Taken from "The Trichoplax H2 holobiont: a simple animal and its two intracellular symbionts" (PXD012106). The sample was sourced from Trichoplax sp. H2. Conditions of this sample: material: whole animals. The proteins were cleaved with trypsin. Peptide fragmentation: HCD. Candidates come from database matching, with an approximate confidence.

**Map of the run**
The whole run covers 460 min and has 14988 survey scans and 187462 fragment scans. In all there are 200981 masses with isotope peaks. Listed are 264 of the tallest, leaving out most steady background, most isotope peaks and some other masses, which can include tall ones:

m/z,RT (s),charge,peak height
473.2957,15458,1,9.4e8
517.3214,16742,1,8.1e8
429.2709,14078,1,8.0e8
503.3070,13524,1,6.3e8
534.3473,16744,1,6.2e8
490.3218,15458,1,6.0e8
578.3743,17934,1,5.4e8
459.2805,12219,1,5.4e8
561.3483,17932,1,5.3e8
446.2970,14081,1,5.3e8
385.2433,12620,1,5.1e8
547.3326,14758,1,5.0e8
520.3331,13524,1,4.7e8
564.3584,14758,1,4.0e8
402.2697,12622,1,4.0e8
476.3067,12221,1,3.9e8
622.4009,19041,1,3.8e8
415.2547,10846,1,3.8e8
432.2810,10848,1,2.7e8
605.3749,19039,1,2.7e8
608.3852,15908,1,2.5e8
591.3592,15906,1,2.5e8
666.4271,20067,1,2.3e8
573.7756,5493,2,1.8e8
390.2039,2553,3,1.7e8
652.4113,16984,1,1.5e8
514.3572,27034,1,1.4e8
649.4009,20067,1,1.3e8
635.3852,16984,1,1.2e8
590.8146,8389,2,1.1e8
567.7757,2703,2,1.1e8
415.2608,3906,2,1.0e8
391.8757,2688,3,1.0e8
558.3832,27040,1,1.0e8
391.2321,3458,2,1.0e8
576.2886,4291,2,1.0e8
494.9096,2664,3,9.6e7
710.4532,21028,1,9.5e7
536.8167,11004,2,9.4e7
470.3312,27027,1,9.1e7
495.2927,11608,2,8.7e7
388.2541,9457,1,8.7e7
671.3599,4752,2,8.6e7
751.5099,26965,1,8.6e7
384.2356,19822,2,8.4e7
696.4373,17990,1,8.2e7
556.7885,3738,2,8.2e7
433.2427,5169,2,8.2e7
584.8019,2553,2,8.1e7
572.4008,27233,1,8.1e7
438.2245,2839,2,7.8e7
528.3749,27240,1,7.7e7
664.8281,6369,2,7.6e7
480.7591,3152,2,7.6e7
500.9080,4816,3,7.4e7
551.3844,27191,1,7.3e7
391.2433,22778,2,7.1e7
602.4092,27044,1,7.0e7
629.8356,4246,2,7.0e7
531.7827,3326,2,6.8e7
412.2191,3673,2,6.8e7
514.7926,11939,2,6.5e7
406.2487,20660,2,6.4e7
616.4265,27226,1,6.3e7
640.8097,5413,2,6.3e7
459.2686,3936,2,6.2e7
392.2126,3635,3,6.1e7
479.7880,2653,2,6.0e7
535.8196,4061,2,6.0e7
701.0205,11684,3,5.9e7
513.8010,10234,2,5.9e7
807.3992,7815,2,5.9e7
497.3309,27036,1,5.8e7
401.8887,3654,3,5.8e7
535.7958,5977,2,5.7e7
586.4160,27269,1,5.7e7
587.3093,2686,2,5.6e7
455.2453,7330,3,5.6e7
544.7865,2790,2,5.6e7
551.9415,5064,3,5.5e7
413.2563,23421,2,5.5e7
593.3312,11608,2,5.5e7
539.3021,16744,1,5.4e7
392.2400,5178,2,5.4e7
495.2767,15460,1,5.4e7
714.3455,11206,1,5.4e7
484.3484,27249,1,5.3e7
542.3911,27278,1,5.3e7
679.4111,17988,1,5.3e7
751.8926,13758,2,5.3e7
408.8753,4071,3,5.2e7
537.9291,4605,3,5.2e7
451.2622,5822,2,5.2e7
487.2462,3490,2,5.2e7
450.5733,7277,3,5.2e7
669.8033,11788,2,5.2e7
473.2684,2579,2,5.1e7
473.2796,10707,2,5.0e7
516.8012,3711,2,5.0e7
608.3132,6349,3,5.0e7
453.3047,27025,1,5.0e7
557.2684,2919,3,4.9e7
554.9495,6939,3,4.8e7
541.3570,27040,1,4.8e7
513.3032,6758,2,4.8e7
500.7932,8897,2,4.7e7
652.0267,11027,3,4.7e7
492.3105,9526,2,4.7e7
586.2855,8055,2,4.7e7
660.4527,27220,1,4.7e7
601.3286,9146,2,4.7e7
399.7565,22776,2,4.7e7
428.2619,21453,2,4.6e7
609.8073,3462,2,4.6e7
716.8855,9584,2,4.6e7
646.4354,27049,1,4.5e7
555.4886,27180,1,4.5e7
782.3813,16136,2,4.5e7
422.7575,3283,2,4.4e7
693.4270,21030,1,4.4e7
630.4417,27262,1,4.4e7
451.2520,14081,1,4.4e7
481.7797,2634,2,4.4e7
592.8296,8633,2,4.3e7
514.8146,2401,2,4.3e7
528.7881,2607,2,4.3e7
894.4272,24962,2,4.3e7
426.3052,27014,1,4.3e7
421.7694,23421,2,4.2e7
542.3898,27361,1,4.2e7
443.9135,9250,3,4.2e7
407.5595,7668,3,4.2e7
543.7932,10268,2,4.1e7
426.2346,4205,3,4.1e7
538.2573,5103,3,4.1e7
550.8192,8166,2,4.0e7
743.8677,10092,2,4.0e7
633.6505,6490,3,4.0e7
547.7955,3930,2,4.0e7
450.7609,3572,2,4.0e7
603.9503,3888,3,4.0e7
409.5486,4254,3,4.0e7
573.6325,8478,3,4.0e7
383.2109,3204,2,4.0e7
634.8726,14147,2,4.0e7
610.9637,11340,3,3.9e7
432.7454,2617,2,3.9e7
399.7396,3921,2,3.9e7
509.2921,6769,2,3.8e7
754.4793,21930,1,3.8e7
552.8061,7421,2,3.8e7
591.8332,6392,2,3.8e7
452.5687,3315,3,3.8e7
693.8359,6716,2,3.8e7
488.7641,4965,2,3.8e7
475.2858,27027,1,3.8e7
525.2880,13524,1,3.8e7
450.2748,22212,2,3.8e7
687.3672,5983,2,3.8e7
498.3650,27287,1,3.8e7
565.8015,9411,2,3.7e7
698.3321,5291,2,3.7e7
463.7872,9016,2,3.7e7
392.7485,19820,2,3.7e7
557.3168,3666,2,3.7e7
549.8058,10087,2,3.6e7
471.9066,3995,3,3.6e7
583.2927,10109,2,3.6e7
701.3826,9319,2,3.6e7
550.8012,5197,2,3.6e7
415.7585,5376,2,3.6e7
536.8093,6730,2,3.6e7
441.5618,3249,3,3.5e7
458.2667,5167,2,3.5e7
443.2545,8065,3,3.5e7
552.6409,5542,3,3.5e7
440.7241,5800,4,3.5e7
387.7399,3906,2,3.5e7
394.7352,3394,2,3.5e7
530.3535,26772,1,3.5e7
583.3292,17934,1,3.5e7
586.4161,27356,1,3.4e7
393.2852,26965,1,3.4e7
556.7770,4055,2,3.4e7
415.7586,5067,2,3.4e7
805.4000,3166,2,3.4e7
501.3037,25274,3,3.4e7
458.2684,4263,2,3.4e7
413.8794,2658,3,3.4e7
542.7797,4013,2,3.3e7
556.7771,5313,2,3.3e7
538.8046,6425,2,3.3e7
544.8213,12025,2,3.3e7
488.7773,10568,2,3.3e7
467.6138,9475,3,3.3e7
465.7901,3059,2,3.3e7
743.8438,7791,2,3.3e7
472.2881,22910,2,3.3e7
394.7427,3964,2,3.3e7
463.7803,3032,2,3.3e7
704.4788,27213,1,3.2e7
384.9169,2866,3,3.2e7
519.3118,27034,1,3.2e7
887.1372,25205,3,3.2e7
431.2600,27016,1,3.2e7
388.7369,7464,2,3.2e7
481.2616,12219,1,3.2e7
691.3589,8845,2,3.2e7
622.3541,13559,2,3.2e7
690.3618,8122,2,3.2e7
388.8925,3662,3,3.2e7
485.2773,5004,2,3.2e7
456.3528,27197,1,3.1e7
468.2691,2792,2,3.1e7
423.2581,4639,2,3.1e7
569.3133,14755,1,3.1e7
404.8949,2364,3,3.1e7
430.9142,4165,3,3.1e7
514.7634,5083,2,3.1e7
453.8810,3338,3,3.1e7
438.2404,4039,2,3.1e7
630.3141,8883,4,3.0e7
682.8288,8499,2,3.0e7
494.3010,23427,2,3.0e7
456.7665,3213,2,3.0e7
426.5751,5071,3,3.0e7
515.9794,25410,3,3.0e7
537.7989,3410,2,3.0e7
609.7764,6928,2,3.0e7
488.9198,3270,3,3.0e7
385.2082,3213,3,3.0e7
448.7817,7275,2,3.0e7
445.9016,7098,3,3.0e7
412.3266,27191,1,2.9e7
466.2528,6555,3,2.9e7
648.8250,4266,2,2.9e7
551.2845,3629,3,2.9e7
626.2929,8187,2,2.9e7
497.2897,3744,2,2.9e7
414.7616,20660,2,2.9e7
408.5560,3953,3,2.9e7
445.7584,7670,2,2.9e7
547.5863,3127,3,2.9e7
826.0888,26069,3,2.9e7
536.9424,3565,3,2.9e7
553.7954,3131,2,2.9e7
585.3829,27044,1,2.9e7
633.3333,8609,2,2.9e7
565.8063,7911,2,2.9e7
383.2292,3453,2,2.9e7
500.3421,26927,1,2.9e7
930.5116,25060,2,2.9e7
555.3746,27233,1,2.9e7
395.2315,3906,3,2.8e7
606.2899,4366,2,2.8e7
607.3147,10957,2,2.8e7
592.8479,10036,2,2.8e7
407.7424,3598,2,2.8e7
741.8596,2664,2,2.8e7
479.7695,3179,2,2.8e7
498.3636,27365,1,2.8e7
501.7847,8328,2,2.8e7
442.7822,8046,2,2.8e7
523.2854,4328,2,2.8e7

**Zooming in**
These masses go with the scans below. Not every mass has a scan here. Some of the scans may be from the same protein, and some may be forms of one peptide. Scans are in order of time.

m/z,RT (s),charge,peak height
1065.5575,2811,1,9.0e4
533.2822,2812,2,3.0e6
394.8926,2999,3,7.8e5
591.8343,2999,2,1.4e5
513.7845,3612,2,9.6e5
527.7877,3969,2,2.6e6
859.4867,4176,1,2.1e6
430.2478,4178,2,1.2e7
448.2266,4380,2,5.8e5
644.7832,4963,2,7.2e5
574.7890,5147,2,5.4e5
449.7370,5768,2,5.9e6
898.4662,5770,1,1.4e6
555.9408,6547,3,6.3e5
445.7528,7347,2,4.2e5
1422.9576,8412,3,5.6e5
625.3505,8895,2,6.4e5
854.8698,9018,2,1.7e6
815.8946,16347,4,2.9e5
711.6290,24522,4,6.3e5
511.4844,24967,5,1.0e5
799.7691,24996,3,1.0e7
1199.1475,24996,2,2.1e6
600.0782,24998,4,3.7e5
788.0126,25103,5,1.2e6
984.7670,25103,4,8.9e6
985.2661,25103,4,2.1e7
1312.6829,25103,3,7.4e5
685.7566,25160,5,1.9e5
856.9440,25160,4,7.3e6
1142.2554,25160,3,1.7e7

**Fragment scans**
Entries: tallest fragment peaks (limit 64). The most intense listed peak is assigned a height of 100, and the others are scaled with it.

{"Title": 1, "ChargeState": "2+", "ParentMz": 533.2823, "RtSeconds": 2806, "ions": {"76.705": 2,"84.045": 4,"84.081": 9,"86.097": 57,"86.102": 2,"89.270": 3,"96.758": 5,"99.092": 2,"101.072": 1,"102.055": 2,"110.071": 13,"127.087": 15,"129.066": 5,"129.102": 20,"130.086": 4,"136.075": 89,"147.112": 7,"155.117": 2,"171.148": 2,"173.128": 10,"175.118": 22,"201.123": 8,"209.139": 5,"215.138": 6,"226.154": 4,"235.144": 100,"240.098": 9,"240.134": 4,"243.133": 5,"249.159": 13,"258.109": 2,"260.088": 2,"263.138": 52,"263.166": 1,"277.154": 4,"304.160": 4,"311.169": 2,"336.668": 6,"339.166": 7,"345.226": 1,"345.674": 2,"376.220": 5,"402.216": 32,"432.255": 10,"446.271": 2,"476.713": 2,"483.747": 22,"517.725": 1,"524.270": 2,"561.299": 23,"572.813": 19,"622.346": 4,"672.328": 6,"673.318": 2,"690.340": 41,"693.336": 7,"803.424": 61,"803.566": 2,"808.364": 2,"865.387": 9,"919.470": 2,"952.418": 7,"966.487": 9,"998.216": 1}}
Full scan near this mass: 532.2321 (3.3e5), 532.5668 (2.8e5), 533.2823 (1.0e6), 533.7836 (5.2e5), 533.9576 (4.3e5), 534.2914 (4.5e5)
Fragment annotation:
| m/z | ion |
|---|---|
| 84.045 | immonium E-H2O |
| 84.081 | immonium K-NH3 |
| 86.097 | immonium L/I |
| 102.055 | immonium E |
| 136.075 | immonium Y |
| 175.118 | y1 |
| 215.138 | internal LE-CO |
| 235.144 | a2 |
| 243.133 | internal LE |
| 249.159 | internal YL-CO |
| 263.138 | b2 |
| 277.154 | internal YL |
| 304.160 | y2 |
| 336.668 | y5-H2O^2+ |
| 345.674 | y5^2+ |
| 376.220 | b3 |
| 402.216 | y6^2+ |
| 432.255 | y3 |
| 483.747 | y7^2+ |
| 561.299 | y4 |
| 672.328 | y5-H2O |
| 673.318 | y5-NH3 |
| 690.340 | y5 |
| 803.424 | y6 |
| 966.487 | y7 |
First choice: VYLEEKER (prob. 0.99)
Protein: 40S ribosomal protein S7 (TRIADDRAFT_63335, B3S2P5, Trichoplax adhaerens)

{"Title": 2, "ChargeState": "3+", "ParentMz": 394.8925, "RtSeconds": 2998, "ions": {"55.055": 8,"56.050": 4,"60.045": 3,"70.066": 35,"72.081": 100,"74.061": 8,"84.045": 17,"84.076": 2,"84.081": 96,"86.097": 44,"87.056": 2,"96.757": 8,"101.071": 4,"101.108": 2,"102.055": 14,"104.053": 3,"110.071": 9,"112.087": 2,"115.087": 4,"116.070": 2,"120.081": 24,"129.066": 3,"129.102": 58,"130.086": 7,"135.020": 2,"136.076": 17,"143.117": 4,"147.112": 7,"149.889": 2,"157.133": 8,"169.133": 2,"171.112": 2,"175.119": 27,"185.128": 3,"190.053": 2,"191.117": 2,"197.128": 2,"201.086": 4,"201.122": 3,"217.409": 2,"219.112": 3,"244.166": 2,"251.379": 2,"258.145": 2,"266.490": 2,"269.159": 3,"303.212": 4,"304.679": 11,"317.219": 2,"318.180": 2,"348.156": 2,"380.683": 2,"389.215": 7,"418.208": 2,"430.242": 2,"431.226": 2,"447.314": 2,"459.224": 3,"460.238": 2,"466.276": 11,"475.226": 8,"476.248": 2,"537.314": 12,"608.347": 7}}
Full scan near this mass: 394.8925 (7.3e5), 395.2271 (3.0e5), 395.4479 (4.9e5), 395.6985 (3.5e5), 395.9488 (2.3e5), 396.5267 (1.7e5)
Fragment annotation:
| m/z | ion |
|---|---|
| 72.081 | immonium V |
| 84.045 | immonium E-H2O |
| 84.081 | immonium K-NH3 |
| 101.108 | a1 |
| 102.055 | immonium E |
| 112.087 | immonium R-NH3 |
| 120.081 | immonium F |
| 136.076 | immonium Y |
| 175.119 | y1 |
| 258.145 | b2 |
| 269.159 | y4^2+ |
| 303.212 | y2 |
| 304.679 | y5^2+ |
| 318.180 | internal AFV |
| 348.156 | internal EAF |
| 389.215 | precursor-NH3^3+ |
| 459.224 | b4-NH3 |
| 466.276 | y3 |
| 476.248 | b4 |
| 537.314 | y4 |
| 608.347 | y5 |
First choice: KEAFVAAYKR (prob. 0.99)
Protein: 40S ribosomal protein S7 (TRIADDRAFT_63335, B3S2P5, Trichoplax adhaerens)

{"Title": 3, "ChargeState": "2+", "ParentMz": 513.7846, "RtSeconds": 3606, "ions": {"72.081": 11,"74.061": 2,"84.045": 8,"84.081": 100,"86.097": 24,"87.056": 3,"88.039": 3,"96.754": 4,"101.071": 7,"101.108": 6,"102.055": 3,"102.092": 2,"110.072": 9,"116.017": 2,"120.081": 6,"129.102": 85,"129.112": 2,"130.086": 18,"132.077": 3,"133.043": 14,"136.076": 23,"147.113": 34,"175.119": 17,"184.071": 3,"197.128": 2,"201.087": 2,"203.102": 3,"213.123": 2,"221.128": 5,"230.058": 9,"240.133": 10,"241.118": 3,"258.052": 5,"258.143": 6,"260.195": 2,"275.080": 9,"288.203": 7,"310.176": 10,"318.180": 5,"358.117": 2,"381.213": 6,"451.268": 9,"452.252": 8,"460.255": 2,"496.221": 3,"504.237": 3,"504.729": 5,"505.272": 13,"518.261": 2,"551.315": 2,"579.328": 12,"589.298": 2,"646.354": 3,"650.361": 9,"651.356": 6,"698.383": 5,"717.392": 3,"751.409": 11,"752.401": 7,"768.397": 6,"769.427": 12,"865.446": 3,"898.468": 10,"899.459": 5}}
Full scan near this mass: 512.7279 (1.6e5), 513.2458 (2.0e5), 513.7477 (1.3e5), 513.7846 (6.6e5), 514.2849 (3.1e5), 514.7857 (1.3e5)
Against scan 2, this peptide measures about 156.10 Da lighter. The peaks in common include scan 2's b2. Moved by the same mass: scan 2's y2 to 147.113 (y1 here), y3 to 310.176 (y2 here), y4 to 381.213 (y3 here), y5 to 452.252 (y4 here).
Fragment annotation:
| m/z | ion |
|---|---|
| 72.081 | immonium V |
| 84.045 | immonium E-H2O |
| 84.081 | immonium K-NH3 |
| 101.108 | a1 |
| 102.055 | immonium E |
| 120.081 | immonium F |
| 129.102 | y1-H2O |
| 130.086 | y1-NH3 |
| 136.076 | immonium Y |
| 147.113 | y1 |
| 240.133 | b2-H2O |
| 241.118 | b2-NH3 |
| 258.143 | b2 |
| 310.176 | y2 |
| 318.180 | internal AFV |
| 381.213 | y3 |
| 452.252 | y4 |
| 505.272 | precursor-NH3^2+ |
| 551.315 | y5 |
| 646.354 | b6 |
| 698.383 | y6 |
| 717.392 | b7 |
| 752.401 | y7-NH3 |
| 769.427 | y7 |
| 898.468 | y8 |
First choice: KEAFVAAYK (prob. 0.99)
Protein: 40S ribosomal protein S7 (TRIADDRAFT_63335, B3S2P5, Trichoplax adhaerens)
Apparently also in the isolation window: C(cam)NTAQYLR, charge 2, m/z 513.25; its peaks: y1 175.119, b2 275.080, y2 288.203, y3 451.268, y4 579.328, y5 650.361, y6 751.409, y7 865.446

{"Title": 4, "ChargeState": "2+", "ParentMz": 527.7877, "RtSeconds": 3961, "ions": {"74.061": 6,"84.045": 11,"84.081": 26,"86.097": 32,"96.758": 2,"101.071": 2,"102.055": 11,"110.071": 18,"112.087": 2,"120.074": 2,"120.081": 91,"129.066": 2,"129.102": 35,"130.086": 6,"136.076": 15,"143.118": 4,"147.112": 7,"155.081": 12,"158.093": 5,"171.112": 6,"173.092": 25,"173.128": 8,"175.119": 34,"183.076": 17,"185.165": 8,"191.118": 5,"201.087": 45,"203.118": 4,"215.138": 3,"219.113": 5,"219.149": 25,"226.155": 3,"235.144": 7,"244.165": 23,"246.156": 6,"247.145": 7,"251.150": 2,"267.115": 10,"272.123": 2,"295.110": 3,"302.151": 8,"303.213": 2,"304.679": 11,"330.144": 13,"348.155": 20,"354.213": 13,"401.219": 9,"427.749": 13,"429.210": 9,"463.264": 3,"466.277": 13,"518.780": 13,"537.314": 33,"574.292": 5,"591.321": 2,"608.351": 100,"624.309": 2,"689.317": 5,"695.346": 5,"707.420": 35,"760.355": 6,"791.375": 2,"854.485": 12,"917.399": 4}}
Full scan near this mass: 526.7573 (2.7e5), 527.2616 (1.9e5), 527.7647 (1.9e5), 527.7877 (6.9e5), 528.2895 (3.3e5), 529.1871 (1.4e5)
Against scan 2, this peptide measures about 128.09 Da lighter. Shared peaks include that scan's y1, y2, y3, y4, y5 and y5^2+. Shifted by that mass: that scan's b4 to 348.155 (b3 here).
Fragment annotation:
| m/z | ion |
|---|---|
| 84.045 | immonium E-H2O |
| 84.081 | immonium K-NH3 |
| 102.055 | a1 |
| 112.087 | immonium R-NH3 |
| 120.081 | immonium F |
| 136.076 | immonium Y |
| 143.118 | internal VA-CO |
| 158.093 | y1-NH3 |
| 171.112 | internal VA |
| 173.092 | a2 |
| 175.119 | y1 |
| 183.076 | b2-H2O |
| 191.118 | internal AF-CO |
| 201.087 | b2 |
| 219.113 | internal AF |
| 219.149 | internal FV-CO |
| 247.145 | internal FV |
| 303.213 | y2 |
| 304.679 | y5^2+ |
| 330.144 | b3-H2O |
| 348.155 | b3 |
| 354.213 | y6^2+ |
| 427.749 | y7^2+ |
| 429.210 | b4-H2O |
| 463.264 | y8^2+ |
| 466.277 | y3 |
| 518.780 | precursor-H2O^2+ |
| 537.314 | y4 |
| 591.321 | y5-NH3 |
| 608.351 | y5 |
| 707.420 | y6 |
| 854.485 | y7 |
First choice: EAFVAAYKR (prob. 0.99)
Protein: 40S ribosomal protein S7 (TRIADDRAFT_63335, B3S2P5, Trichoplax adhaerens)

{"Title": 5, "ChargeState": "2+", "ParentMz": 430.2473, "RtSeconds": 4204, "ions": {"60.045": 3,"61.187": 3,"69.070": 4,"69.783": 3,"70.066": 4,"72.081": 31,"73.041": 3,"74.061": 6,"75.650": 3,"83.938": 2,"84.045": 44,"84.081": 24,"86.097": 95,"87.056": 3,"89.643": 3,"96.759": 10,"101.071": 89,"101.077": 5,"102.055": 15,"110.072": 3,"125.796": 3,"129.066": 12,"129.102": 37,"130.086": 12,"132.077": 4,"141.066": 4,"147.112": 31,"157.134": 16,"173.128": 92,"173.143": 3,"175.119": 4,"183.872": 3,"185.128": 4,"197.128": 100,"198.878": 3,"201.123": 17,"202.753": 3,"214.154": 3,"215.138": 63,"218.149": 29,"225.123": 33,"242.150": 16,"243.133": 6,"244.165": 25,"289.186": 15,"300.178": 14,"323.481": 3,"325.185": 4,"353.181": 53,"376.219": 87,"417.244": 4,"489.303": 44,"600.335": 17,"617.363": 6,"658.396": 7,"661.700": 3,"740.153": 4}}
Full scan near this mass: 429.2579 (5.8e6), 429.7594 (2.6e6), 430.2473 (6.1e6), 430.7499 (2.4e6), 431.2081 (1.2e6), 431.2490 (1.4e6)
Fragment annotation:
| m/z | ion |
|---|---|
| 60.045 | immonium S |
| 84.045 | immonium E-H2O |
| 84.081 | immonium K-NH3 |
| 86.097 | immonium L/I |
| 101.071 | immonium Q |
| 102.055 | a1 |
| 129.102 | y1-H2O |
| 130.086 | y1-NH3 |
| 147.112 | y1 |
| 201.123 | y2-NH3 |
| 214.154 | internal LQ-CO |
| 215.138 | a2 |
| 218.149 | y2 |
| 225.123 | b2-H2O |
| 242.150 | internal LQ |
| 243.133 | b2 |
| 289.186 | y3 |
| 300.178 | y6-H2O^2+ |
| 353.181 | b3-H2O |
| 376.219 | y4 |
| 489.303 | y5 |
| 600.335 | y6-NH3 |
| 617.363 | y6 |
First choice: ELQISAAK (prob. 0.99)
Protein: 40S ribosomal protein S7 (TRIADDRAFT_63335, B3S2P5, Trichoplax adhaerens)

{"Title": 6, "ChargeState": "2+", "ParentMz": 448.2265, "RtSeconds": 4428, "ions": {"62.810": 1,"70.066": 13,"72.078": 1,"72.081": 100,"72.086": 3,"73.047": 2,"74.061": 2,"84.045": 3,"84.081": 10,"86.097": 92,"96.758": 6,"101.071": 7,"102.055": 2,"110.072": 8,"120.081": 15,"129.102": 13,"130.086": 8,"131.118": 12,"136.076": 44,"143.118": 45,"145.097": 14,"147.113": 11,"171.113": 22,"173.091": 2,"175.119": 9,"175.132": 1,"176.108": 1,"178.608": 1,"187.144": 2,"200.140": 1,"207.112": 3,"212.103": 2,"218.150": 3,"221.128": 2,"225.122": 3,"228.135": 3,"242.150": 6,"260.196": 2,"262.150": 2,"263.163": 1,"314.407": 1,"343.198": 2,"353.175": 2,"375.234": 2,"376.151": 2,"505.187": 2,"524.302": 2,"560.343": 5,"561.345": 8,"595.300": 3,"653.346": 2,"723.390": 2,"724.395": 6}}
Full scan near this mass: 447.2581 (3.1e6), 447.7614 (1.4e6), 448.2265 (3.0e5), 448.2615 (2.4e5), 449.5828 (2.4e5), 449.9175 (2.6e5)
Fragment annotation: none
First choice: unidentified

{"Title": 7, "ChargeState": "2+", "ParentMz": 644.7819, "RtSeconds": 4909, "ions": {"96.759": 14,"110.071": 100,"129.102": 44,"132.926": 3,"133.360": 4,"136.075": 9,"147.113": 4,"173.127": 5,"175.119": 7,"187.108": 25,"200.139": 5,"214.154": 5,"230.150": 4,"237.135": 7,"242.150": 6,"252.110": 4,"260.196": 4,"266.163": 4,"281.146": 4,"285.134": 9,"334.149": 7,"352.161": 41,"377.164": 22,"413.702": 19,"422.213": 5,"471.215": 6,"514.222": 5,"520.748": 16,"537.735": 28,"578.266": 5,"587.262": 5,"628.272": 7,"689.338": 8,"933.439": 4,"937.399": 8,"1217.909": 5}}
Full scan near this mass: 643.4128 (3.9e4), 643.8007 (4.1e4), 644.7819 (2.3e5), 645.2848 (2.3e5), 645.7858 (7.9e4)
Fragment annotation:
| m/z | ion |
|---|---|
| 110.071 | immonium H |
| 187.108 | a2 |
| 237.135 | internal VH |
| 285.134 | internal HF |
| 334.149 | b3-H2O |
| 352.161 | b3 |
| 377.164 | y3 |
| 514.222 | y4 |
| 520.748 | b8^2+ |
| 537.735 | y8^2+ |
| 578.266 | b9^2+ |
| 587.262 | y9^2+ |
| 628.272 | b5 |
| 937.399 | y7 |
First choice: DVHFEFHKDD (prob. 0.99)
Protein: 40S ribosomal protein S7 (TRIADDRAFT_63335, B3S2P5, Trichoplax adhaerens)

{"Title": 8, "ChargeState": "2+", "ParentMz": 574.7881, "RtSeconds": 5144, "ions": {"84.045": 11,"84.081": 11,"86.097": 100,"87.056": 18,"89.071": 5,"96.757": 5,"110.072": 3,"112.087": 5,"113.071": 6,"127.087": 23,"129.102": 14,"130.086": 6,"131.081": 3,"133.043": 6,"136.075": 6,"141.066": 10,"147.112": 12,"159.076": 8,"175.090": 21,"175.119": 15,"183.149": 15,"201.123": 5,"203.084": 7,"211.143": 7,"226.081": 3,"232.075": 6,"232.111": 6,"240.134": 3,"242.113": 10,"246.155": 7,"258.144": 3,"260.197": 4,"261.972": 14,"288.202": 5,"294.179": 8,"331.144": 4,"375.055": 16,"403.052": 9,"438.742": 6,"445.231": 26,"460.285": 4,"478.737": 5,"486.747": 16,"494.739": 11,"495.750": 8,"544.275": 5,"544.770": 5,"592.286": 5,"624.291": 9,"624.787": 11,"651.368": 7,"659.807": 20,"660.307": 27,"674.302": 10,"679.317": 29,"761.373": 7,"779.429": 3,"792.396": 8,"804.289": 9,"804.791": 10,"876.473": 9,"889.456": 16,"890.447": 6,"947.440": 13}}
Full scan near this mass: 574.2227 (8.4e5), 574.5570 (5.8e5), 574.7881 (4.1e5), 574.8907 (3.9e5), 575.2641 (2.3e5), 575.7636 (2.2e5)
Fragment annotation:
| m/z | ion |
|---|---|
| 86.097 | immonium L/I |
| 112.087 | immonium R-NH3 |
| 131.081 | a2 |
| 133.043 | immonium C(cam) |
| 141.066 | b2-H2O |
| 159.076 | b2 |
| 175.119 | y1 |
| 240.134 | internal GSI-H2O |
| 242.113 | b3-H2O |
| 258.144 | internal GSI |
| 288.202 | y2 |
| 445.231 | y8^2+ |
| 486.747 | y9-H2O^2+ |
| 495.750 | y9^2+ |
| 592.286 | y5 |
| 679.317 | y6 |
| 792.396 | y7 |
| 889.456 | y8 |
First choice: ASTPLSC(cam)GSIR (prob. 0.99)
Protein: FAD-dependent oxidoreductase domain-containing protein 1 (TRIADDRAFT_52004, B3RLH7, Trichoplax adhaerens)

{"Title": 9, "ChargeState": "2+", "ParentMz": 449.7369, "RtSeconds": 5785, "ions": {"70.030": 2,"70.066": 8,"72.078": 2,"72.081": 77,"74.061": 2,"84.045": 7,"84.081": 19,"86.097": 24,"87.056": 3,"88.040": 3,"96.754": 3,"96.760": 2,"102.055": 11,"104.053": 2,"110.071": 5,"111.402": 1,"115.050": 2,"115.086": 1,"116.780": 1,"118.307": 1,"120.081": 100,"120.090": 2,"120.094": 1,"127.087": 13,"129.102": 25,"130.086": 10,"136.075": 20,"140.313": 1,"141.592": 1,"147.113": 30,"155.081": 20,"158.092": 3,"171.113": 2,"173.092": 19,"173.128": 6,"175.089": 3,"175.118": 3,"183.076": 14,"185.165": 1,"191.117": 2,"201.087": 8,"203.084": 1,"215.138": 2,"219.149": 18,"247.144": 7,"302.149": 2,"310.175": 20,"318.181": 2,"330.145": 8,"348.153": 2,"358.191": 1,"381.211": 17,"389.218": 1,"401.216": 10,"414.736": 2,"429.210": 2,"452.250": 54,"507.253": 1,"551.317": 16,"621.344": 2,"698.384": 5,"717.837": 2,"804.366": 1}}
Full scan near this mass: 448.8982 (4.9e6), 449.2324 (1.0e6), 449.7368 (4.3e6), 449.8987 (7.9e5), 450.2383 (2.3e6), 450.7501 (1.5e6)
Compared with scan 3, this peptide measures about 128.10 Da lighter. Recurring here: that scan's y1, y2, y3, y4, y5 and y6.
Fragment annotation:
| m/z | ion |
|---|---|
| 72.081 | immonium V |
| 84.045 | immonium E-H2O |
| 84.081 | immonium K-NH3 |
| 102.055 | a1 |
| 120.081 | immonium F |
| 129.102 | y1-H2O |
| 130.086 | y1-NH3 |
| 136.075 | immonium Y |
| 147.113 | y1 |
| 171.113 | internal VA |
| 173.092 | a2 |
| 183.076 | b2-H2O |
| 201.087 | b2 |
| 219.149 | internal FV-CO |
| 247.144 | internal FV |
| 310.175 | y2 |
| 318.181 | internal AFV |
| 330.145 | b3-H2O |
| 348.153 | b3 |
| 381.211 | y3 |
| 389.218 | internal AFVA |
| 429.210 | b4-H2O |
| 452.250 | y4 |
| 551.317 | y5 |
| 698.384 | y6 |
First choice: EAFVAAYK (prob. 0.99)
Protein: 40S ribosomal protein S7 (TRIADDRAFT_63335, B3S2P5, Trichoplax adhaerens)

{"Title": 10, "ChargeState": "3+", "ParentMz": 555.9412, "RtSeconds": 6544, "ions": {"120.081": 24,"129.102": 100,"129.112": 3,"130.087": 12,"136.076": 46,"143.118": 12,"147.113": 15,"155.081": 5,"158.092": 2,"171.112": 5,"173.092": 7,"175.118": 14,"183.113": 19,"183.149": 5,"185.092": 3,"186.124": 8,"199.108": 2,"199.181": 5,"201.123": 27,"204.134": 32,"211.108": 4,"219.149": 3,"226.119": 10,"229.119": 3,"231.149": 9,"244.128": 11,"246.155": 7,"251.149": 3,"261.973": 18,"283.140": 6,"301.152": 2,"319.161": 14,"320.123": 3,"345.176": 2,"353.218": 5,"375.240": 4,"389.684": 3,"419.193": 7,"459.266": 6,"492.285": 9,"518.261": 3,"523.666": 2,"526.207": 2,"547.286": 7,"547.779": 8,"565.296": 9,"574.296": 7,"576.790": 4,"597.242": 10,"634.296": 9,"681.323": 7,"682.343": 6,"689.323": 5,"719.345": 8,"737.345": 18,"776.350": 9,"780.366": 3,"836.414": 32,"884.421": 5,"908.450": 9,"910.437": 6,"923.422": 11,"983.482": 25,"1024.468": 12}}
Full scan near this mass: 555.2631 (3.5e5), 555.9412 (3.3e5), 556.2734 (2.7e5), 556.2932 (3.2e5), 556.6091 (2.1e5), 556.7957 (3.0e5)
Fragment annotation:
| m/z | ion |
|---|---|
| 120.081 | immonium F |
| 129.112 | immonium R |
| 158.092 | y1-NH3 |
| 175.118 | y1 |
| 201.123 | a2 |
| 211.108 | b2-H2O |
| 229.119 | b2 |
| 246.155 | y2 |
| 345.176 | internal DKT |
| 459.266 | y4 |
| 574.296 | y5 |
| 576.790 | y10^2+ |
| 634.296 | y11^2+ |
| 689.323 | y6 |
| 719.345 | y13^2+ |
| 737.345 | b14-H2O^2+ |
| 776.350 | y7 |
| 923.422 | y8 |
| 1024.468 | y9 |
First choice: EVAVDKTFSDDNVAR (prob. 0.99)
Protein: rRNA-processing protein EBP2 (TRIADDRAFT_57829, B3S1N8, Trichoplax adhaerens)
Apparently also in the isolation window: KFVGDFVDGK, charge 2, m/z 556.29; its peaks: y1 147.113, y2 204.134, y3 319.161, b3 375.240, b5 547.286, y5 565.296, y8 836.414, b8 908.450, y9 983.482

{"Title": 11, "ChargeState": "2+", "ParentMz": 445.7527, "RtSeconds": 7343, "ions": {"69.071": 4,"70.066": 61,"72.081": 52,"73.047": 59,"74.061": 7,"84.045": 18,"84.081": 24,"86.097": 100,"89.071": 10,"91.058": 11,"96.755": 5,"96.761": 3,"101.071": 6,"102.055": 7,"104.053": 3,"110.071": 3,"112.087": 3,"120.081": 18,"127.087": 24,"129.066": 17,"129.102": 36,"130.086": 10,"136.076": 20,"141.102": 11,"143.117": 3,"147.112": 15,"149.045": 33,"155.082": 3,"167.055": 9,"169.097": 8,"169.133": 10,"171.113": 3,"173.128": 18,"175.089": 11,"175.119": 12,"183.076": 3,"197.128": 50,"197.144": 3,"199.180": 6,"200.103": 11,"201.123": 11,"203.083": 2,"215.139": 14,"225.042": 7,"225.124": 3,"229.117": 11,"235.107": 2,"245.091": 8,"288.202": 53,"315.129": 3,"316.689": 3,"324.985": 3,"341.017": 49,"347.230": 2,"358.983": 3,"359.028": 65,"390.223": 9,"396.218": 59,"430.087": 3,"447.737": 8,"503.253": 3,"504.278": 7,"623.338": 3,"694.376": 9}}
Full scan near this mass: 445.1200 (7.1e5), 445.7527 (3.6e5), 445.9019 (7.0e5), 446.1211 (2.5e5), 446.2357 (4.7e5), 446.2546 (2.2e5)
Fragment annotation:
| m/z | ion |
|---|---|
| 70.066 | immonium P |
| 72.081 | immonium V |
| 84.045 | immonium E-H2O |
| 84.081 | immonium K-NH3 |
| 86.097 | immonium L/I |
| 102.055 | immonium E |
| 120.081 | immonium F |
| 129.102 | y1-H2O |
| 130.086 | y1-NH3 |
| 147.112 | y1 |
| 169.133 | a2 |
| 197.128 | b2 |
| 347.230 | y3 |
| 396.218 | y7^2+ |
| 623.338 | y5 |
| 694.376 | y6 |
First choice: VPAFESLK (prob. 0.99)
Protein: FAD-dependent oxidoreductase domain-containing protein 1 (TRIADDRAFT_52004, B3RLH7, Trichoplax adhaerens)

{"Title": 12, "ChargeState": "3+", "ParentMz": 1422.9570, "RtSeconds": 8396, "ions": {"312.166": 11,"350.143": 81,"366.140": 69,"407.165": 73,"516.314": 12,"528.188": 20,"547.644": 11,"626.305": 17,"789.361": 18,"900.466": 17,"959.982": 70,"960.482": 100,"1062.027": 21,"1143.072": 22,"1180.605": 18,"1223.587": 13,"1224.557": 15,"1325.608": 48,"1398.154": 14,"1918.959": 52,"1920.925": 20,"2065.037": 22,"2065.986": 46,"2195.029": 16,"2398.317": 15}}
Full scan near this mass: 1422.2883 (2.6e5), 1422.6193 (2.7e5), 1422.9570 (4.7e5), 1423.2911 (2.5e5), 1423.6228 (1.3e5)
Fragment annotation: none
First choice: unidentified

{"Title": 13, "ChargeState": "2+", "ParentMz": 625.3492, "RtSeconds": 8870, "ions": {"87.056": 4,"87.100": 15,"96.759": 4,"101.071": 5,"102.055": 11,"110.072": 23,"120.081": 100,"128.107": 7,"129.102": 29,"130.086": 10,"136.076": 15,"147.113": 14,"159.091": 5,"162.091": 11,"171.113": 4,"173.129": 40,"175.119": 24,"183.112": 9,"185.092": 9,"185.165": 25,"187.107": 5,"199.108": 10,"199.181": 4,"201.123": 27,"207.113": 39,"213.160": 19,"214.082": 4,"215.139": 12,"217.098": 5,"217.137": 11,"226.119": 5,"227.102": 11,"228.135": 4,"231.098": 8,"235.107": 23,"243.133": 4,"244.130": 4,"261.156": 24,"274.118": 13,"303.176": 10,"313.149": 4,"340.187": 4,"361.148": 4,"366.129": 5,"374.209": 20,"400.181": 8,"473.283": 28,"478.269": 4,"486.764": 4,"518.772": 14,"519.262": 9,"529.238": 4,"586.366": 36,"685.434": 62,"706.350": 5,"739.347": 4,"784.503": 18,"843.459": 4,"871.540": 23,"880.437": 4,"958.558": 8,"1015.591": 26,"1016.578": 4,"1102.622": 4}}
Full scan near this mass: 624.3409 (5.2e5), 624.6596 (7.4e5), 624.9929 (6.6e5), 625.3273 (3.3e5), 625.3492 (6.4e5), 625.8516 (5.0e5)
Fragment annotation:
| m/z | ion |
|---|---|
| 101.071 | immonium Q |
| 120.081 | immonium F |
| 171.113 | internal VA |
| 175.119 | y1 |
| 185.165 | internal VI-CO |
| 187.107 | internal SV |
| 207.113 | a2 |
| 213.160 | internal VI |
| 217.098 | b2-H2O |
| 235.107 | b2 |
| 274.118 | b3-H2O |
| 303.176 | y2 |
| 361.148 | b4-H2O |
| 473.283 | y4 |
| 586.366 | y5 |
| 685.434 | y6 |
| 784.503 | y7 |
| 871.540 | y8 |
| 958.558 | y9 |
| 1015.591 | y10 |
| 1102.622 | y11 |
First choice: FSGSSVVIVAQR (prob. 0.99)
Protein: 40S ribosomal protein S7 (TRIADDRAFT_63335, B3S2P5, Trichoplax adhaerens)

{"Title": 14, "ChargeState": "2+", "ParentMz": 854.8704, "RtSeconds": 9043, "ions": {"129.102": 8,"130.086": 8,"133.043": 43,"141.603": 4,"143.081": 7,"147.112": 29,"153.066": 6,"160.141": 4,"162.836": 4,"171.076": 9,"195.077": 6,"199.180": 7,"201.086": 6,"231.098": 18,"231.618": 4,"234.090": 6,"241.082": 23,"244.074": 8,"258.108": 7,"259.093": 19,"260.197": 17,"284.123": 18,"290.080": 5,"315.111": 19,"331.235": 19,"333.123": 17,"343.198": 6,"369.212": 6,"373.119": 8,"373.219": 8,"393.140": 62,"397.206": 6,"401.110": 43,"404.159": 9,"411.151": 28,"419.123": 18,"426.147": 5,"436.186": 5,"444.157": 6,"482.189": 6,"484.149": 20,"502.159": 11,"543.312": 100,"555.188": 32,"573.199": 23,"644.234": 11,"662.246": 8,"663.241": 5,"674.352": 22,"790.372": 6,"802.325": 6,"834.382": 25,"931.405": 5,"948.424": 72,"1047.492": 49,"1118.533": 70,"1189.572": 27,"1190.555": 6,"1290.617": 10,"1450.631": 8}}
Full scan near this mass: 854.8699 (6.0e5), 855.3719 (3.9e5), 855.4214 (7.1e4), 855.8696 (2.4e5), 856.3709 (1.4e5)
Fragment annotation: none
First choice: unknown

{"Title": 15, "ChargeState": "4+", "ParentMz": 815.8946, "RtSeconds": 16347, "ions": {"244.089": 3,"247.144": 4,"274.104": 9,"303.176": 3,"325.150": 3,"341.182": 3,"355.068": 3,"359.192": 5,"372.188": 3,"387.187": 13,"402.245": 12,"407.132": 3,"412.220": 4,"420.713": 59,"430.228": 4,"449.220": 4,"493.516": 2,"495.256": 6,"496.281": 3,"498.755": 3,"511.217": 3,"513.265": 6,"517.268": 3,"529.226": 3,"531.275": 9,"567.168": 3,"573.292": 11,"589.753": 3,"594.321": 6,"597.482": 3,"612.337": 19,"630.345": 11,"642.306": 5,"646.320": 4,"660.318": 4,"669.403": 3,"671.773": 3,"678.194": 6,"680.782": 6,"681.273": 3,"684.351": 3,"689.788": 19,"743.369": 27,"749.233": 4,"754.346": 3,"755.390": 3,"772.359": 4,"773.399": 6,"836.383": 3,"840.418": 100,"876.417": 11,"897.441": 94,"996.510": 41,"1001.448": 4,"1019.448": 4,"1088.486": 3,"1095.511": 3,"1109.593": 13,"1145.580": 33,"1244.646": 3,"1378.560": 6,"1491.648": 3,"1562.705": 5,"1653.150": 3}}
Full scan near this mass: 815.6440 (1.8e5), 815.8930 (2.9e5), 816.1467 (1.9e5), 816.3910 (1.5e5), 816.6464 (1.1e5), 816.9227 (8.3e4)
Fragment annotation: none
First choice: no confident match

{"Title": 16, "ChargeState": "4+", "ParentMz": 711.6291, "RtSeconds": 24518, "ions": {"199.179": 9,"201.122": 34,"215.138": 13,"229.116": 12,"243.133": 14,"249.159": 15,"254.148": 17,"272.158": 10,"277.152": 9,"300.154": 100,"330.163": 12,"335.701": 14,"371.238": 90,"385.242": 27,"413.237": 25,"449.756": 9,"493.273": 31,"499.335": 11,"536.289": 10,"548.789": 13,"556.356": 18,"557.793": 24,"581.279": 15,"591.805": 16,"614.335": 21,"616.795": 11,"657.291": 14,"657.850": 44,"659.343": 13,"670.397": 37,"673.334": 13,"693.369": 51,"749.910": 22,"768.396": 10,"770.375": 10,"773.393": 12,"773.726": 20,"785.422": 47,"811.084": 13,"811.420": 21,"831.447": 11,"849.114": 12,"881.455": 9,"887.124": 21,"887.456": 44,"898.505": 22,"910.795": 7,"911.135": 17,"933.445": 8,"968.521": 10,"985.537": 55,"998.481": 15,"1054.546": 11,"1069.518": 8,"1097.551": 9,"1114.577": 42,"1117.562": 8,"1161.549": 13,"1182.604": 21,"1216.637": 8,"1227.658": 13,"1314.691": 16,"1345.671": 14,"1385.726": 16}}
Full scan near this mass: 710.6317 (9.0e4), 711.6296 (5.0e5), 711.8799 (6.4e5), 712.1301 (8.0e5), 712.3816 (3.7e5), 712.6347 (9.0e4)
Fragment annotation: none
First choice: no reliable match

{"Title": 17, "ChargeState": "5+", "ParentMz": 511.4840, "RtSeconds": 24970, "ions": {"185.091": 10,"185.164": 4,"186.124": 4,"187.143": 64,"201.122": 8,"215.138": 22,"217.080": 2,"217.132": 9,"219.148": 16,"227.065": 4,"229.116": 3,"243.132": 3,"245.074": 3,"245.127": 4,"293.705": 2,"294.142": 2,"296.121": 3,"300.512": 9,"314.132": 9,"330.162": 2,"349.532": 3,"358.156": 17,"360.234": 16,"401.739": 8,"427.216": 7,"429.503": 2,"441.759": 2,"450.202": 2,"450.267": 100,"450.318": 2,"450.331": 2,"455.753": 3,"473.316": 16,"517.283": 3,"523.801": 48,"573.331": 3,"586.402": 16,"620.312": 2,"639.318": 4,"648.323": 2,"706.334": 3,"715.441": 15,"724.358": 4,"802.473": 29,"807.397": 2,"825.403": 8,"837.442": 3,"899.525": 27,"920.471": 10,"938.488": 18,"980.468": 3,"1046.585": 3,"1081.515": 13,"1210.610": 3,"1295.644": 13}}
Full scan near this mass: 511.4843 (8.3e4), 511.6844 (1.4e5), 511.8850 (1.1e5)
Fragment annotation:
| m/z | ion |
|---|---|
| 185.091 | internal PS |
| 186.124 | internal GK |
| 187.143 | a2 |
| 201.122 | internal SI |
| 215.138 | b2 |
| 217.080 | internal SE |
| 217.132 | internal FP-CO |
| 227.065 | internal ED-H2O |
| 229.116 | internal DL |
| 243.132 | internal LE |
| 245.074 | internal ED |
| 245.127 | internal FP |
| 293.705 | y5^2+ |
| 296.121 | internal PSE-H2O |
| 300.512 | y8^3+ |
| 314.132 | internal PSE |
| 330.162 | internal SEI |
| 349.532 | y9^3+ |
| 358.156 | internal LED |
| 360.234 | y3 |
| 401.739 | y7^2+ |
| 427.216 | internal PSEI |
| 441.759 | y8-NH3^2+ |
| 450.267 | y8^2+ |
| 473.316 | y4 |
| 517.283 | b10-H2O^2+ |
| 523.801 | y9^2+ |
| 573.331 | y10^2+ |
| 586.402 | y5 |
| 639.318 | b12-H2O^2+ |
| 648.323 | b12^2+ |
| 715.441 | y6 |
| 802.473 | y7 |
| 807.397 | b8-H2O |
| 825.403 | b8 |
| 899.525 | y8 |
| 920.471 | b9-H2O |
| 938.488 | b9 |
| 1046.585 | y9 |
| 1295.644 | b12 |
First choice: TLTAVHDSILEDLVFPSEIIGKR (prob. 0.99)
Protein: 40S ribosomal protein S7 (TRIADDRAFT_63335, B3S2P5, Trichoplax adhaerens)

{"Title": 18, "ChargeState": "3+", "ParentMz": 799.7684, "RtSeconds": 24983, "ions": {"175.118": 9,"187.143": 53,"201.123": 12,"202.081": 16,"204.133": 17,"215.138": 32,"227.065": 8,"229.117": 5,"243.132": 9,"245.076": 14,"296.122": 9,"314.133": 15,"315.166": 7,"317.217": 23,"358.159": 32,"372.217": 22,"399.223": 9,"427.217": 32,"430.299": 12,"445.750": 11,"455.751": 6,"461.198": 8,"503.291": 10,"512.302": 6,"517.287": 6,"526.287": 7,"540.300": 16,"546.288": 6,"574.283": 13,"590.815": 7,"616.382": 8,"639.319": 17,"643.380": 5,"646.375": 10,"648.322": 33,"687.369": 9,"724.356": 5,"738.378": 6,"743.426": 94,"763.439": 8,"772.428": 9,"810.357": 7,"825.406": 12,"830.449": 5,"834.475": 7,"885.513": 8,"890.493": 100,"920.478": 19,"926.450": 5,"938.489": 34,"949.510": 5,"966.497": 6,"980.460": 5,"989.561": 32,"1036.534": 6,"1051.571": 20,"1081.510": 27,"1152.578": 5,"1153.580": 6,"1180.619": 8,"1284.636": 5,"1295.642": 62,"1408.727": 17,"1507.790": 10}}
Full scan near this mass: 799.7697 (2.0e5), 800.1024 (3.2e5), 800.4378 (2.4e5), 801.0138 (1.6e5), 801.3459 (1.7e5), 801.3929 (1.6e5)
Relative to scan 17, the neutral mass is about 156.10 Da lighter. Shared peaks include scan 17's b2, b8, b9, b12 and b12^2+. Shifted by that mass: scan 17's y3 to 204.133 (y2 here), y4 to 317.217 (y3 here), y5 to 430.299 (y4 here), y7 to 646.375 (y6 here), y8 to 743.426 (y7 here).
Fragment annotation:
| m/z | ion |
|---|---|
| 187.143 | a2 |
| 201.123 | internal SI |
| 204.133 | y2 |
| 215.138 | b2 |
| 227.065 | internal ED-H2O |
| 229.117 | internal DL |
| 243.132 | internal LE |
| 245.076 | internal ED |
| 296.122 | internal PSE-H2O |
| 314.133 | internal PSE |
| 317.217 | y3 |
| 358.159 | internal LED |
| 372.217 | y7^2+ |
| 427.217 | internal PSEI |
| 430.299 | y4 |
| 445.750 | y8^2+ |
| 461.198 | internal FPSE |
| 517.287 | b10-H2O^2+ |
| 526.287 | b10^2+ |
| 540.300 | internal PSEII |
| 590.815 | b11^2+ |
| 639.319 | b12-H2O^2+ |
| 646.375 | y6 |
| 648.322 | b12^2+ |
| 738.378 | b7 |
| 743.426 | y7 |
| 825.406 | b8 |
| 890.493 | y8 |
| 920.478 | b9-H2O |
| 938.489 | b9 |
| 989.561 | y9 |
| 1051.571 | b10 |
| 1180.619 | b11 |
| 1295.642 | b12 |
| 1408.727 | b13 |
| 1507.790 | b14 |
First choice: TLTAVHDSILEDLVFPSEIIGK (prob. 0.99)
Protein: 40S ribosomal protein S7 (TRIADDRAFT_63335, B3S2P5, Trichoplax adhaerens)

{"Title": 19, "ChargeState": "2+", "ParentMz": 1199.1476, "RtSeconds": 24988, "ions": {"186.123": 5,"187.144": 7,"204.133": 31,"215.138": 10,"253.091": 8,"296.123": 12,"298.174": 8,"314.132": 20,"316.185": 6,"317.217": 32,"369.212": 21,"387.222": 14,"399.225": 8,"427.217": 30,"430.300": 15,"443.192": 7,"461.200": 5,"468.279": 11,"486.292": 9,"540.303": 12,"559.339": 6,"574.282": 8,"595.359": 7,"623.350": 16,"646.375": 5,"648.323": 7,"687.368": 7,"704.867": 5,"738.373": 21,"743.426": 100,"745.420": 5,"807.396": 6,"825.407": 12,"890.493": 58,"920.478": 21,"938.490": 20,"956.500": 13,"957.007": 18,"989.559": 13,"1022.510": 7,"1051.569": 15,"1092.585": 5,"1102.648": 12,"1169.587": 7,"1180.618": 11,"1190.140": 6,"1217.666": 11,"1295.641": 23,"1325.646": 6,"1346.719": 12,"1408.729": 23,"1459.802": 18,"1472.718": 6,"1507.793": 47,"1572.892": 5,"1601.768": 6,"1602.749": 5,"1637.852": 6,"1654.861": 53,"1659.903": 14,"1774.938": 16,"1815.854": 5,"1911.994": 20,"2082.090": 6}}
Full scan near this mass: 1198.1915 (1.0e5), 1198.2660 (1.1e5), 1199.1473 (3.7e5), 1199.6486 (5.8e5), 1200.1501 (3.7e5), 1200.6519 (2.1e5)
The same neutral mass as scan 18, at another charge and at about the same time. The peaks in common include that scan's b14, y2, y3, y4, y6, y7, y8 and y9.
Fragment annotation:
| m/z | ion |
|---|---|
| 186.123 | y2-H2O |
| 187.144 | a2 |
| 204.133 | y2 |
| 215.138 | b2 |
| 253.091 | internal HD |
| 296.123 | internal PSE-H2O |
| 298.174 | b3-H2O |
| 314.132 | internal PSE |
| 316.185 | b3 |
| 317.217 | y3 |
| 369.212 | b4-H2O |
| 387.222 | b4 |
| 427.217 | internal PSEI |
| 430.300 | y4 |
| 461.200 | internal FPSE |
| 468.279 | b5-H2O |
| 486.292 | b5 |
| 540.303 | internal PSEII |
| 559.339 | y5 |
| 623.350 | b6 |
| 646.375 | y6 |
| 648.323 | b12^2+ |
| 704.867 | b13^2+ |
| 738.373 | b7 |
| 743.426 | y7 |
| 807.396 | b8-H2O |
| 825.407 | b8 |
| 890.493 | y8 |
| 920.478 | b9-H2O |
| 938.490 | b9 |
| 956.500 | y17^2+ |
| 957.007 | y17^2+ M+1 |
| 989.559 | y9 |
| 1051.569 | b10 |
| 1102.648 | y10 |
| 1180.618 | b11 |
| 1190.140 | precursor-H2O^2+ |
| 1217.666 | y11 |
| 1295.641 | b12 |
| 1346.719 | y12 |
| 1408.729 | b13 |
| 1459.802 | y13 |
| 1507.793 | b14 |
| 1572.892 | y14 |
| 1654.861 | b15 |
| 1659.903 | y15 |
| 1774.938 | y16 |
| 1911.994 | y17 |
| 2082.090 | y19 |
First choice: TLTAVHDSILEDLVFPSEIIGK (prob. 0.99)
Protein: 40S ribosomal protein S7 (TRIADDRAFT_63335, B3S2P5, Trichoplax adhaerens)

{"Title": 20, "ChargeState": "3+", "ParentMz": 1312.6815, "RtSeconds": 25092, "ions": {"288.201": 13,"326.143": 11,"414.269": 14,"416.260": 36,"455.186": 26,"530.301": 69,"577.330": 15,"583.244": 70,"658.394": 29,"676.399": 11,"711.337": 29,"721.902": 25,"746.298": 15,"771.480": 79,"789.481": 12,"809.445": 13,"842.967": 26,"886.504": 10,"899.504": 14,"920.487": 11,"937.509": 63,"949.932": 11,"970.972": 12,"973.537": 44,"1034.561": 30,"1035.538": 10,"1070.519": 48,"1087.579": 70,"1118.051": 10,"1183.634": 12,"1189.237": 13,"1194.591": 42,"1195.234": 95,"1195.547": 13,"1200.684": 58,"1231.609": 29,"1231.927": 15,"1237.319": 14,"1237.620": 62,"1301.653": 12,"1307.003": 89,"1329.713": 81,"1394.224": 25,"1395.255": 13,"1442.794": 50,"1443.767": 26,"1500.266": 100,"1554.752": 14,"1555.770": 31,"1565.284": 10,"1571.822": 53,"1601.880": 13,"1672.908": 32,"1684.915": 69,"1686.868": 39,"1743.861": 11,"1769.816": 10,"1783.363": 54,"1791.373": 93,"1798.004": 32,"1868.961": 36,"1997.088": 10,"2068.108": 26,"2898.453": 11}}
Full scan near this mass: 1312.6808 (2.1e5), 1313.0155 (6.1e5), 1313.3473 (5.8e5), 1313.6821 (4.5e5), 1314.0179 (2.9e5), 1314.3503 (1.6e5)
Fragment annotation:
| m/z | ion |
|---|---|
| 288.201 | y2 |
| 326.143 | internal PNN |
| 416.260 | y3 |
| 455.186 | internal PNNE |
| 530.301 | y4 |
| 583.244 | internal PNNEQ |
| 658.394 | y5 |
| 721.902 | y12^2+ |
| 746.298 | internal PDEFEQ |
| 771.480 | y6 |
| 809.445 | b7 |
| 842.967 | y14^2+ |
| 886.504 | y7 |
| 899.504 | y15^2+ |
| 920.487 | b8-NH3 |
| 937.509 | b8 |
| 973.537 | y8 |
| 1034.561 | b9 |
| 1087.579 | y9 |
| 1118.051 | b20-NH3^2+ |
| 1183.634 | y10-NH3 |
| 1194.591 | y31^3+ |
| 1200.684 | y10 |
| 1307.003 | precursor-NH3^3+ |
| 1329.713 | y11 |
| 1394.224 | y24^2+ |
| 1442.794 | y12 |
| 1500.266 | y26^2+ |
| 1554.752 | b13 |
| 1555.770 | y27-NH3^2+ |
| 1571.822 | y13 |
| 1684.915 | y14 |
| 1769.816 | b15 |
| 1791.373 | y31^2+ |
| 1798.004 | y15 |
| 1997.088 | y17 |
| 2068.108 | y18 |
First choice: ILKPNNEQPDEFEQSVAQAILELELNSDLKNQLR (prob. 0.99)
Protein: 40S ribosomal protein S7 (TRIADDRAFT_63335, B3S2P5, Trichoplax adhaerens)

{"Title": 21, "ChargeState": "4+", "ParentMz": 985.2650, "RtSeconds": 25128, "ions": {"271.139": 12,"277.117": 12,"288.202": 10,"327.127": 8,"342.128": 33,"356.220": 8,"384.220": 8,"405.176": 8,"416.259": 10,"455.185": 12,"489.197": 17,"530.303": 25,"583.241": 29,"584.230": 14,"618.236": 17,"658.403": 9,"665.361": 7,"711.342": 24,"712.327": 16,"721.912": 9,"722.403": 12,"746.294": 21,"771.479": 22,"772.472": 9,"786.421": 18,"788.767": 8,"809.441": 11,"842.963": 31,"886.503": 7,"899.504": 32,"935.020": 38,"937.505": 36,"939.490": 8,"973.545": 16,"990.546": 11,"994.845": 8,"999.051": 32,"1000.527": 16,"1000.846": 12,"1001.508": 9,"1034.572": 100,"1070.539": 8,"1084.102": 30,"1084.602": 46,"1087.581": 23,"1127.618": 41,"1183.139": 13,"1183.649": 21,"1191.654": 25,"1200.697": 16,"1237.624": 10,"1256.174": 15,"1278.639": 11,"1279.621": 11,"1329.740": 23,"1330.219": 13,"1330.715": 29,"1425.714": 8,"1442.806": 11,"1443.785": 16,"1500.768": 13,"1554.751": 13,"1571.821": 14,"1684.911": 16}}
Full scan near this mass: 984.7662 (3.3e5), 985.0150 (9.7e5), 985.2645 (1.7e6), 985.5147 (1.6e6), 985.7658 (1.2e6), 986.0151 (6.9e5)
Fragment annotation:
| m/z | ion |
|---|---|
| 271.139 | internal AQA |
| 277.117 | internal EF |
| 288.202 | y2 |
| 342.128 | internal PDE |
| 384.220 | internal AQAI |
| 405.176 | internal FEQ |
| 416.259 | y3 |
| 455.185 | internal PNNE |
| 489.197 | internal PDEF |
| 530.303 | y4 |
| 583.241 | internal PNNEQ |
| 618.236 | internal PDEFE |
| 658.403 | y5 |
| 665.361 | y11^2+ |
| 721.912 | y12^2+ |
| 746.294 | internal PDEFEQ |
| 771.479 | y6 |
| 786.421 | y13^2+ |
| 809.441 | b7 |
| 842.963 | y14^2+ |
| 886.503 | y7 |
| 899.504 | y15^2+ |
| 935.020 | y16^2+ |
| 937.505 | b8 |
| 973.545 | y8 |
| 990.546 | y17-NH3^2+ |
| 999.051 | y17^2+ |
| 1000.527 | y26^3+ |
| 1034.572 | b9 |
| 1070.539 | y9-NH3 |
| 1084.102 | y19^2+ |
| 1084.602 | y19^2+ M+1 |
| 1087.581 | y9 |
| 1127.618 | y20^2+ |
| 1183.139 | y21-NH3^2+ |
| 1183.649 | y10-NH3 |
| 1191.654 | y21^2+ |
| 1256.174 | y22^2+ |
| 1278.639 | b11 |
| 1425.714 | b12 |
| 1442.806 | y12 |
| 1554.751 | b13 |
| 1571.821 | y13 |
| 1684.911 | y14 |
First choice: ILKPNNEQPDEFEQSVAQAILELELNSDLKNQLR picked at isotope +2 (prob. 0.99)
Protein: 40S ribosomal protein S7 (TRIADDRAFT_63335, B3S2P5, Trichoplax adhaerens)

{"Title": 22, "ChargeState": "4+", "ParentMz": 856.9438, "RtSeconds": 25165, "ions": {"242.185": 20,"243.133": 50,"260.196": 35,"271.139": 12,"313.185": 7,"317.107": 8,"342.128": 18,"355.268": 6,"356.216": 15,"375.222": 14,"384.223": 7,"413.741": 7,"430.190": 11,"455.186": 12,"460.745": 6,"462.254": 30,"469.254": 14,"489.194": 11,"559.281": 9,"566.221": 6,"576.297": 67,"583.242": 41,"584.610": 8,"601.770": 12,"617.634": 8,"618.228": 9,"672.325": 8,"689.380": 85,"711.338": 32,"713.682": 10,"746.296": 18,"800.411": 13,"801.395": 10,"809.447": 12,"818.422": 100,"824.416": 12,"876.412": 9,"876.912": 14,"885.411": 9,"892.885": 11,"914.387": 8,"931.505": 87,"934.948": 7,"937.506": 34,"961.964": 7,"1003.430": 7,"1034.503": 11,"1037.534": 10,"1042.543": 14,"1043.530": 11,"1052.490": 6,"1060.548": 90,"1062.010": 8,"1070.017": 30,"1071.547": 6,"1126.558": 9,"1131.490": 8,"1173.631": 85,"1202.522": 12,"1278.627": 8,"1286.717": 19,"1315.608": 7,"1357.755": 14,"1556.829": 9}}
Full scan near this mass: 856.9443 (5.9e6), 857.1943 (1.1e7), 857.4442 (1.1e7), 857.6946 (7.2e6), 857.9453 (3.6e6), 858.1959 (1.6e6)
Relative to scan 20, the neutral mass is about 511.28 Da lighter. Shared peaks include scan 20's b7 and b8. Moved by the same mass: that scan's y6 to 260.196 (y2 here), y7 to 375.222 (y3 here), y8 to 462.254 (y4 here), y9 to 576.297 (y5 here), y11 to 818.422 (y7 here).
Fragment annotation:
| m/z | ion |
|---|---|
| 242.185 | y2-H2O |
| 243.133 | internal LE |
| 260.196 | y2 |
| 271.139 | internal AQA |
| 313.185 | internal QAI |
| 317.107 | internal NSD |
| 342.128 | internal PDE |
| 355.268 | b3 |
| 356.216 | internal ILE |
| 375.222 | y3 |
| 384.223 | internal AQAI |
| 430.190 | internal LNSD |
| 455.186 | internal PNNE |
| 460.745 | b8-NH3^2+ |
| 462.254 | y4 |
| 469.254 | b8^2+ |
| 489.194 | internal PDEF |
| 576.297 | y5 |
| 583.242 | internal PNNEQ |
| 689.380 | y6 |
| 746.296 | internal PDEFEQ |
| 800.411 | y7-H2O |
| 801.395 | y7-NH3 |
| 809.447 | b7 |
| 818.422 | y7 |
| 876.412 | b15-H2O^2+ |
| 876.912 | b15-NH3^2+ |
| 885.411 | b15^2+ |
| 931.505 | y8 |
| 934.948 | b16^2+ |
| 937.506 | b8 |
| 961.964 | b17-NH3^2+ |
| 1034.503 | b18^2+ |
| 1042.543 | y9-H2O |
| 1043.530 | y9-NH3 |
| 1060.548 | y9 |
| 1070.017 | b19^2+ |
| 1126.558 | b20^2+ |
| 1173.631 | y10 |
| 1278.627 | b11 |
| 1286.717 | y11 |
| 1357.755 | y12 |
First choice: ILKPNNEQPDEFEQSVAQAILELELNSDLK (prob. 0.99)
Protein: 40S ribosomal protein S7 (TRIADDRAFT_63335, B3S2P5, Trichoplax adhaerens)

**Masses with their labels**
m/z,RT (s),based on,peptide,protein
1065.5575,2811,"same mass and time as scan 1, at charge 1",VYLEEKER,40S ribosomal protein S7 (B3S2P5)
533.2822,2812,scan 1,VYLEEKER,40S ribosomal protein S7 (B3S2P5)
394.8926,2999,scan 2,KEAFVAAYKR,40S ribosomal protein S7 (B3S2P5)
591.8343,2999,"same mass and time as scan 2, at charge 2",KEAFVAAYKR,40S ribosomal protein S7 (B3S2P5)
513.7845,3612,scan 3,KEAFVAAYK,40S ribosomal protein S7 (B3S2P5)
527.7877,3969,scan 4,EAFVAAYKR,40S ribosomal protein S7 (B3S2P5)
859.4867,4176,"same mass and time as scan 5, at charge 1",ELQISAAK,40S ribosomal protein S7 (B3S2P5)
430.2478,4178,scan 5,ELQISAAK,40S ribosomal protein S7 (B3S2P5)
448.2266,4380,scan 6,not assigned,-
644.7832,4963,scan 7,DVHFEFHKDD,40S ribosomal protein S7 (B3S2P5)
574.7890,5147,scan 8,ASTPLSC(cam)GSIR,FAD-dependent oxidoreductase domain-containing protein 1 (B3RLH7)
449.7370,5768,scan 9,EAFVAAYK,40S ribosomal protein S7 (B3S2P5)
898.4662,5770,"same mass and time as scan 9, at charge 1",EAFVAAYK,40S ribosomal protein S7 (B3S2P5)
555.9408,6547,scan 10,EVAVDKTFSDDNVAR,rRNA-processing protein EBP2 (B3S1N8)
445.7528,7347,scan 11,VPAFESLK,FAD-dependent oxidoreductase domain-containing protein 1 (B3RLH7)
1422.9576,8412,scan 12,not assigned,-
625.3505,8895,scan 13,FSGSSVVIVAQR,40S ribosomal protein S7 (B3S2P5)
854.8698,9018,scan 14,not assigned,-
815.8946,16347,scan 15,not assigned,-
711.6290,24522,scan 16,not assigned,-
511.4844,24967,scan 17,TLTAVHDSILEDLVFPSEIIGKR,40S ribosomal protein S7 (B3S2P5)
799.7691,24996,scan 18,TLTAVHDSILEDLVFPSEIIGK,40S ribosomal protein S7 (B3S2P5)
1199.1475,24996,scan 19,TLTAVHDSILEDLVFPSEIIGK,40S ribosomal protein S7 (B3S2P5)
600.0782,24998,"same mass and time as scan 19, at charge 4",TLTAVHDSILEDLVFPSEIIGK,40S ribosomal protein S7 (B3S2P5)
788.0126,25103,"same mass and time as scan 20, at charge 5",ILKPNNEQPDEFEQSVAQAILELELNSDLKNQLR,40S ribosomal protein S7 (B3S2P5)
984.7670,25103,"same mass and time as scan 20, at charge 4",ILKPNNEQPDEFEQSVAQAILELELNSDLKNQLR,40S ribosomal protein S7 (B3S2P5)
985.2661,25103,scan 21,ILKPNNEQPDEFEQSVAQAILELELNSDLKNQLR picked at isotope +2,40S ribosomal protein S7 (B3S2P5)
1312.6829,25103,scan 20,ILKPNNEQPDEFEQSVAQAILELELNSDLKNQLR,40S ribosomal protein S7 (B3S2P5)
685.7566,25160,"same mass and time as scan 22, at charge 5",ILKPNNEQPDEFEQSVAQAILELELNSDLK,40S ribosomal protein S7 (B3S2P5)
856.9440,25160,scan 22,ILKPNNEQPDEFEQSVAQAILELELNSDLK,40S ribosomal protein S7 (B3S2P5)
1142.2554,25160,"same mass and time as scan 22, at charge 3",ILKPNNEQPDEFEQSVAQAILELELNSDLK,40S ribosomal protein S7 (B3S2P5)

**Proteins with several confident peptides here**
- Scans 1, 2, 3, 4, 5, 7, 9, 13, 17, 18, 19, 20, 21 and 22: 12 peptides of 40S ribosomal protein S7 (TRIADDRAFT_63335, B3S2P5, Trichoplax adhaerens). These scans cover residues 8-49, 86-97, 119-141, 154-161, 168-177 and 182-191 of its 191 residues.
- Scans 8 and 11: 2 peptides of FAD-dependent oxidoreductase domain-containing protein 1 (TRIADDRAFT_52004, B3RLH7, Trichoplax adhaerens). These scans cover residues 72-82 and 346-353 of its 437 residues.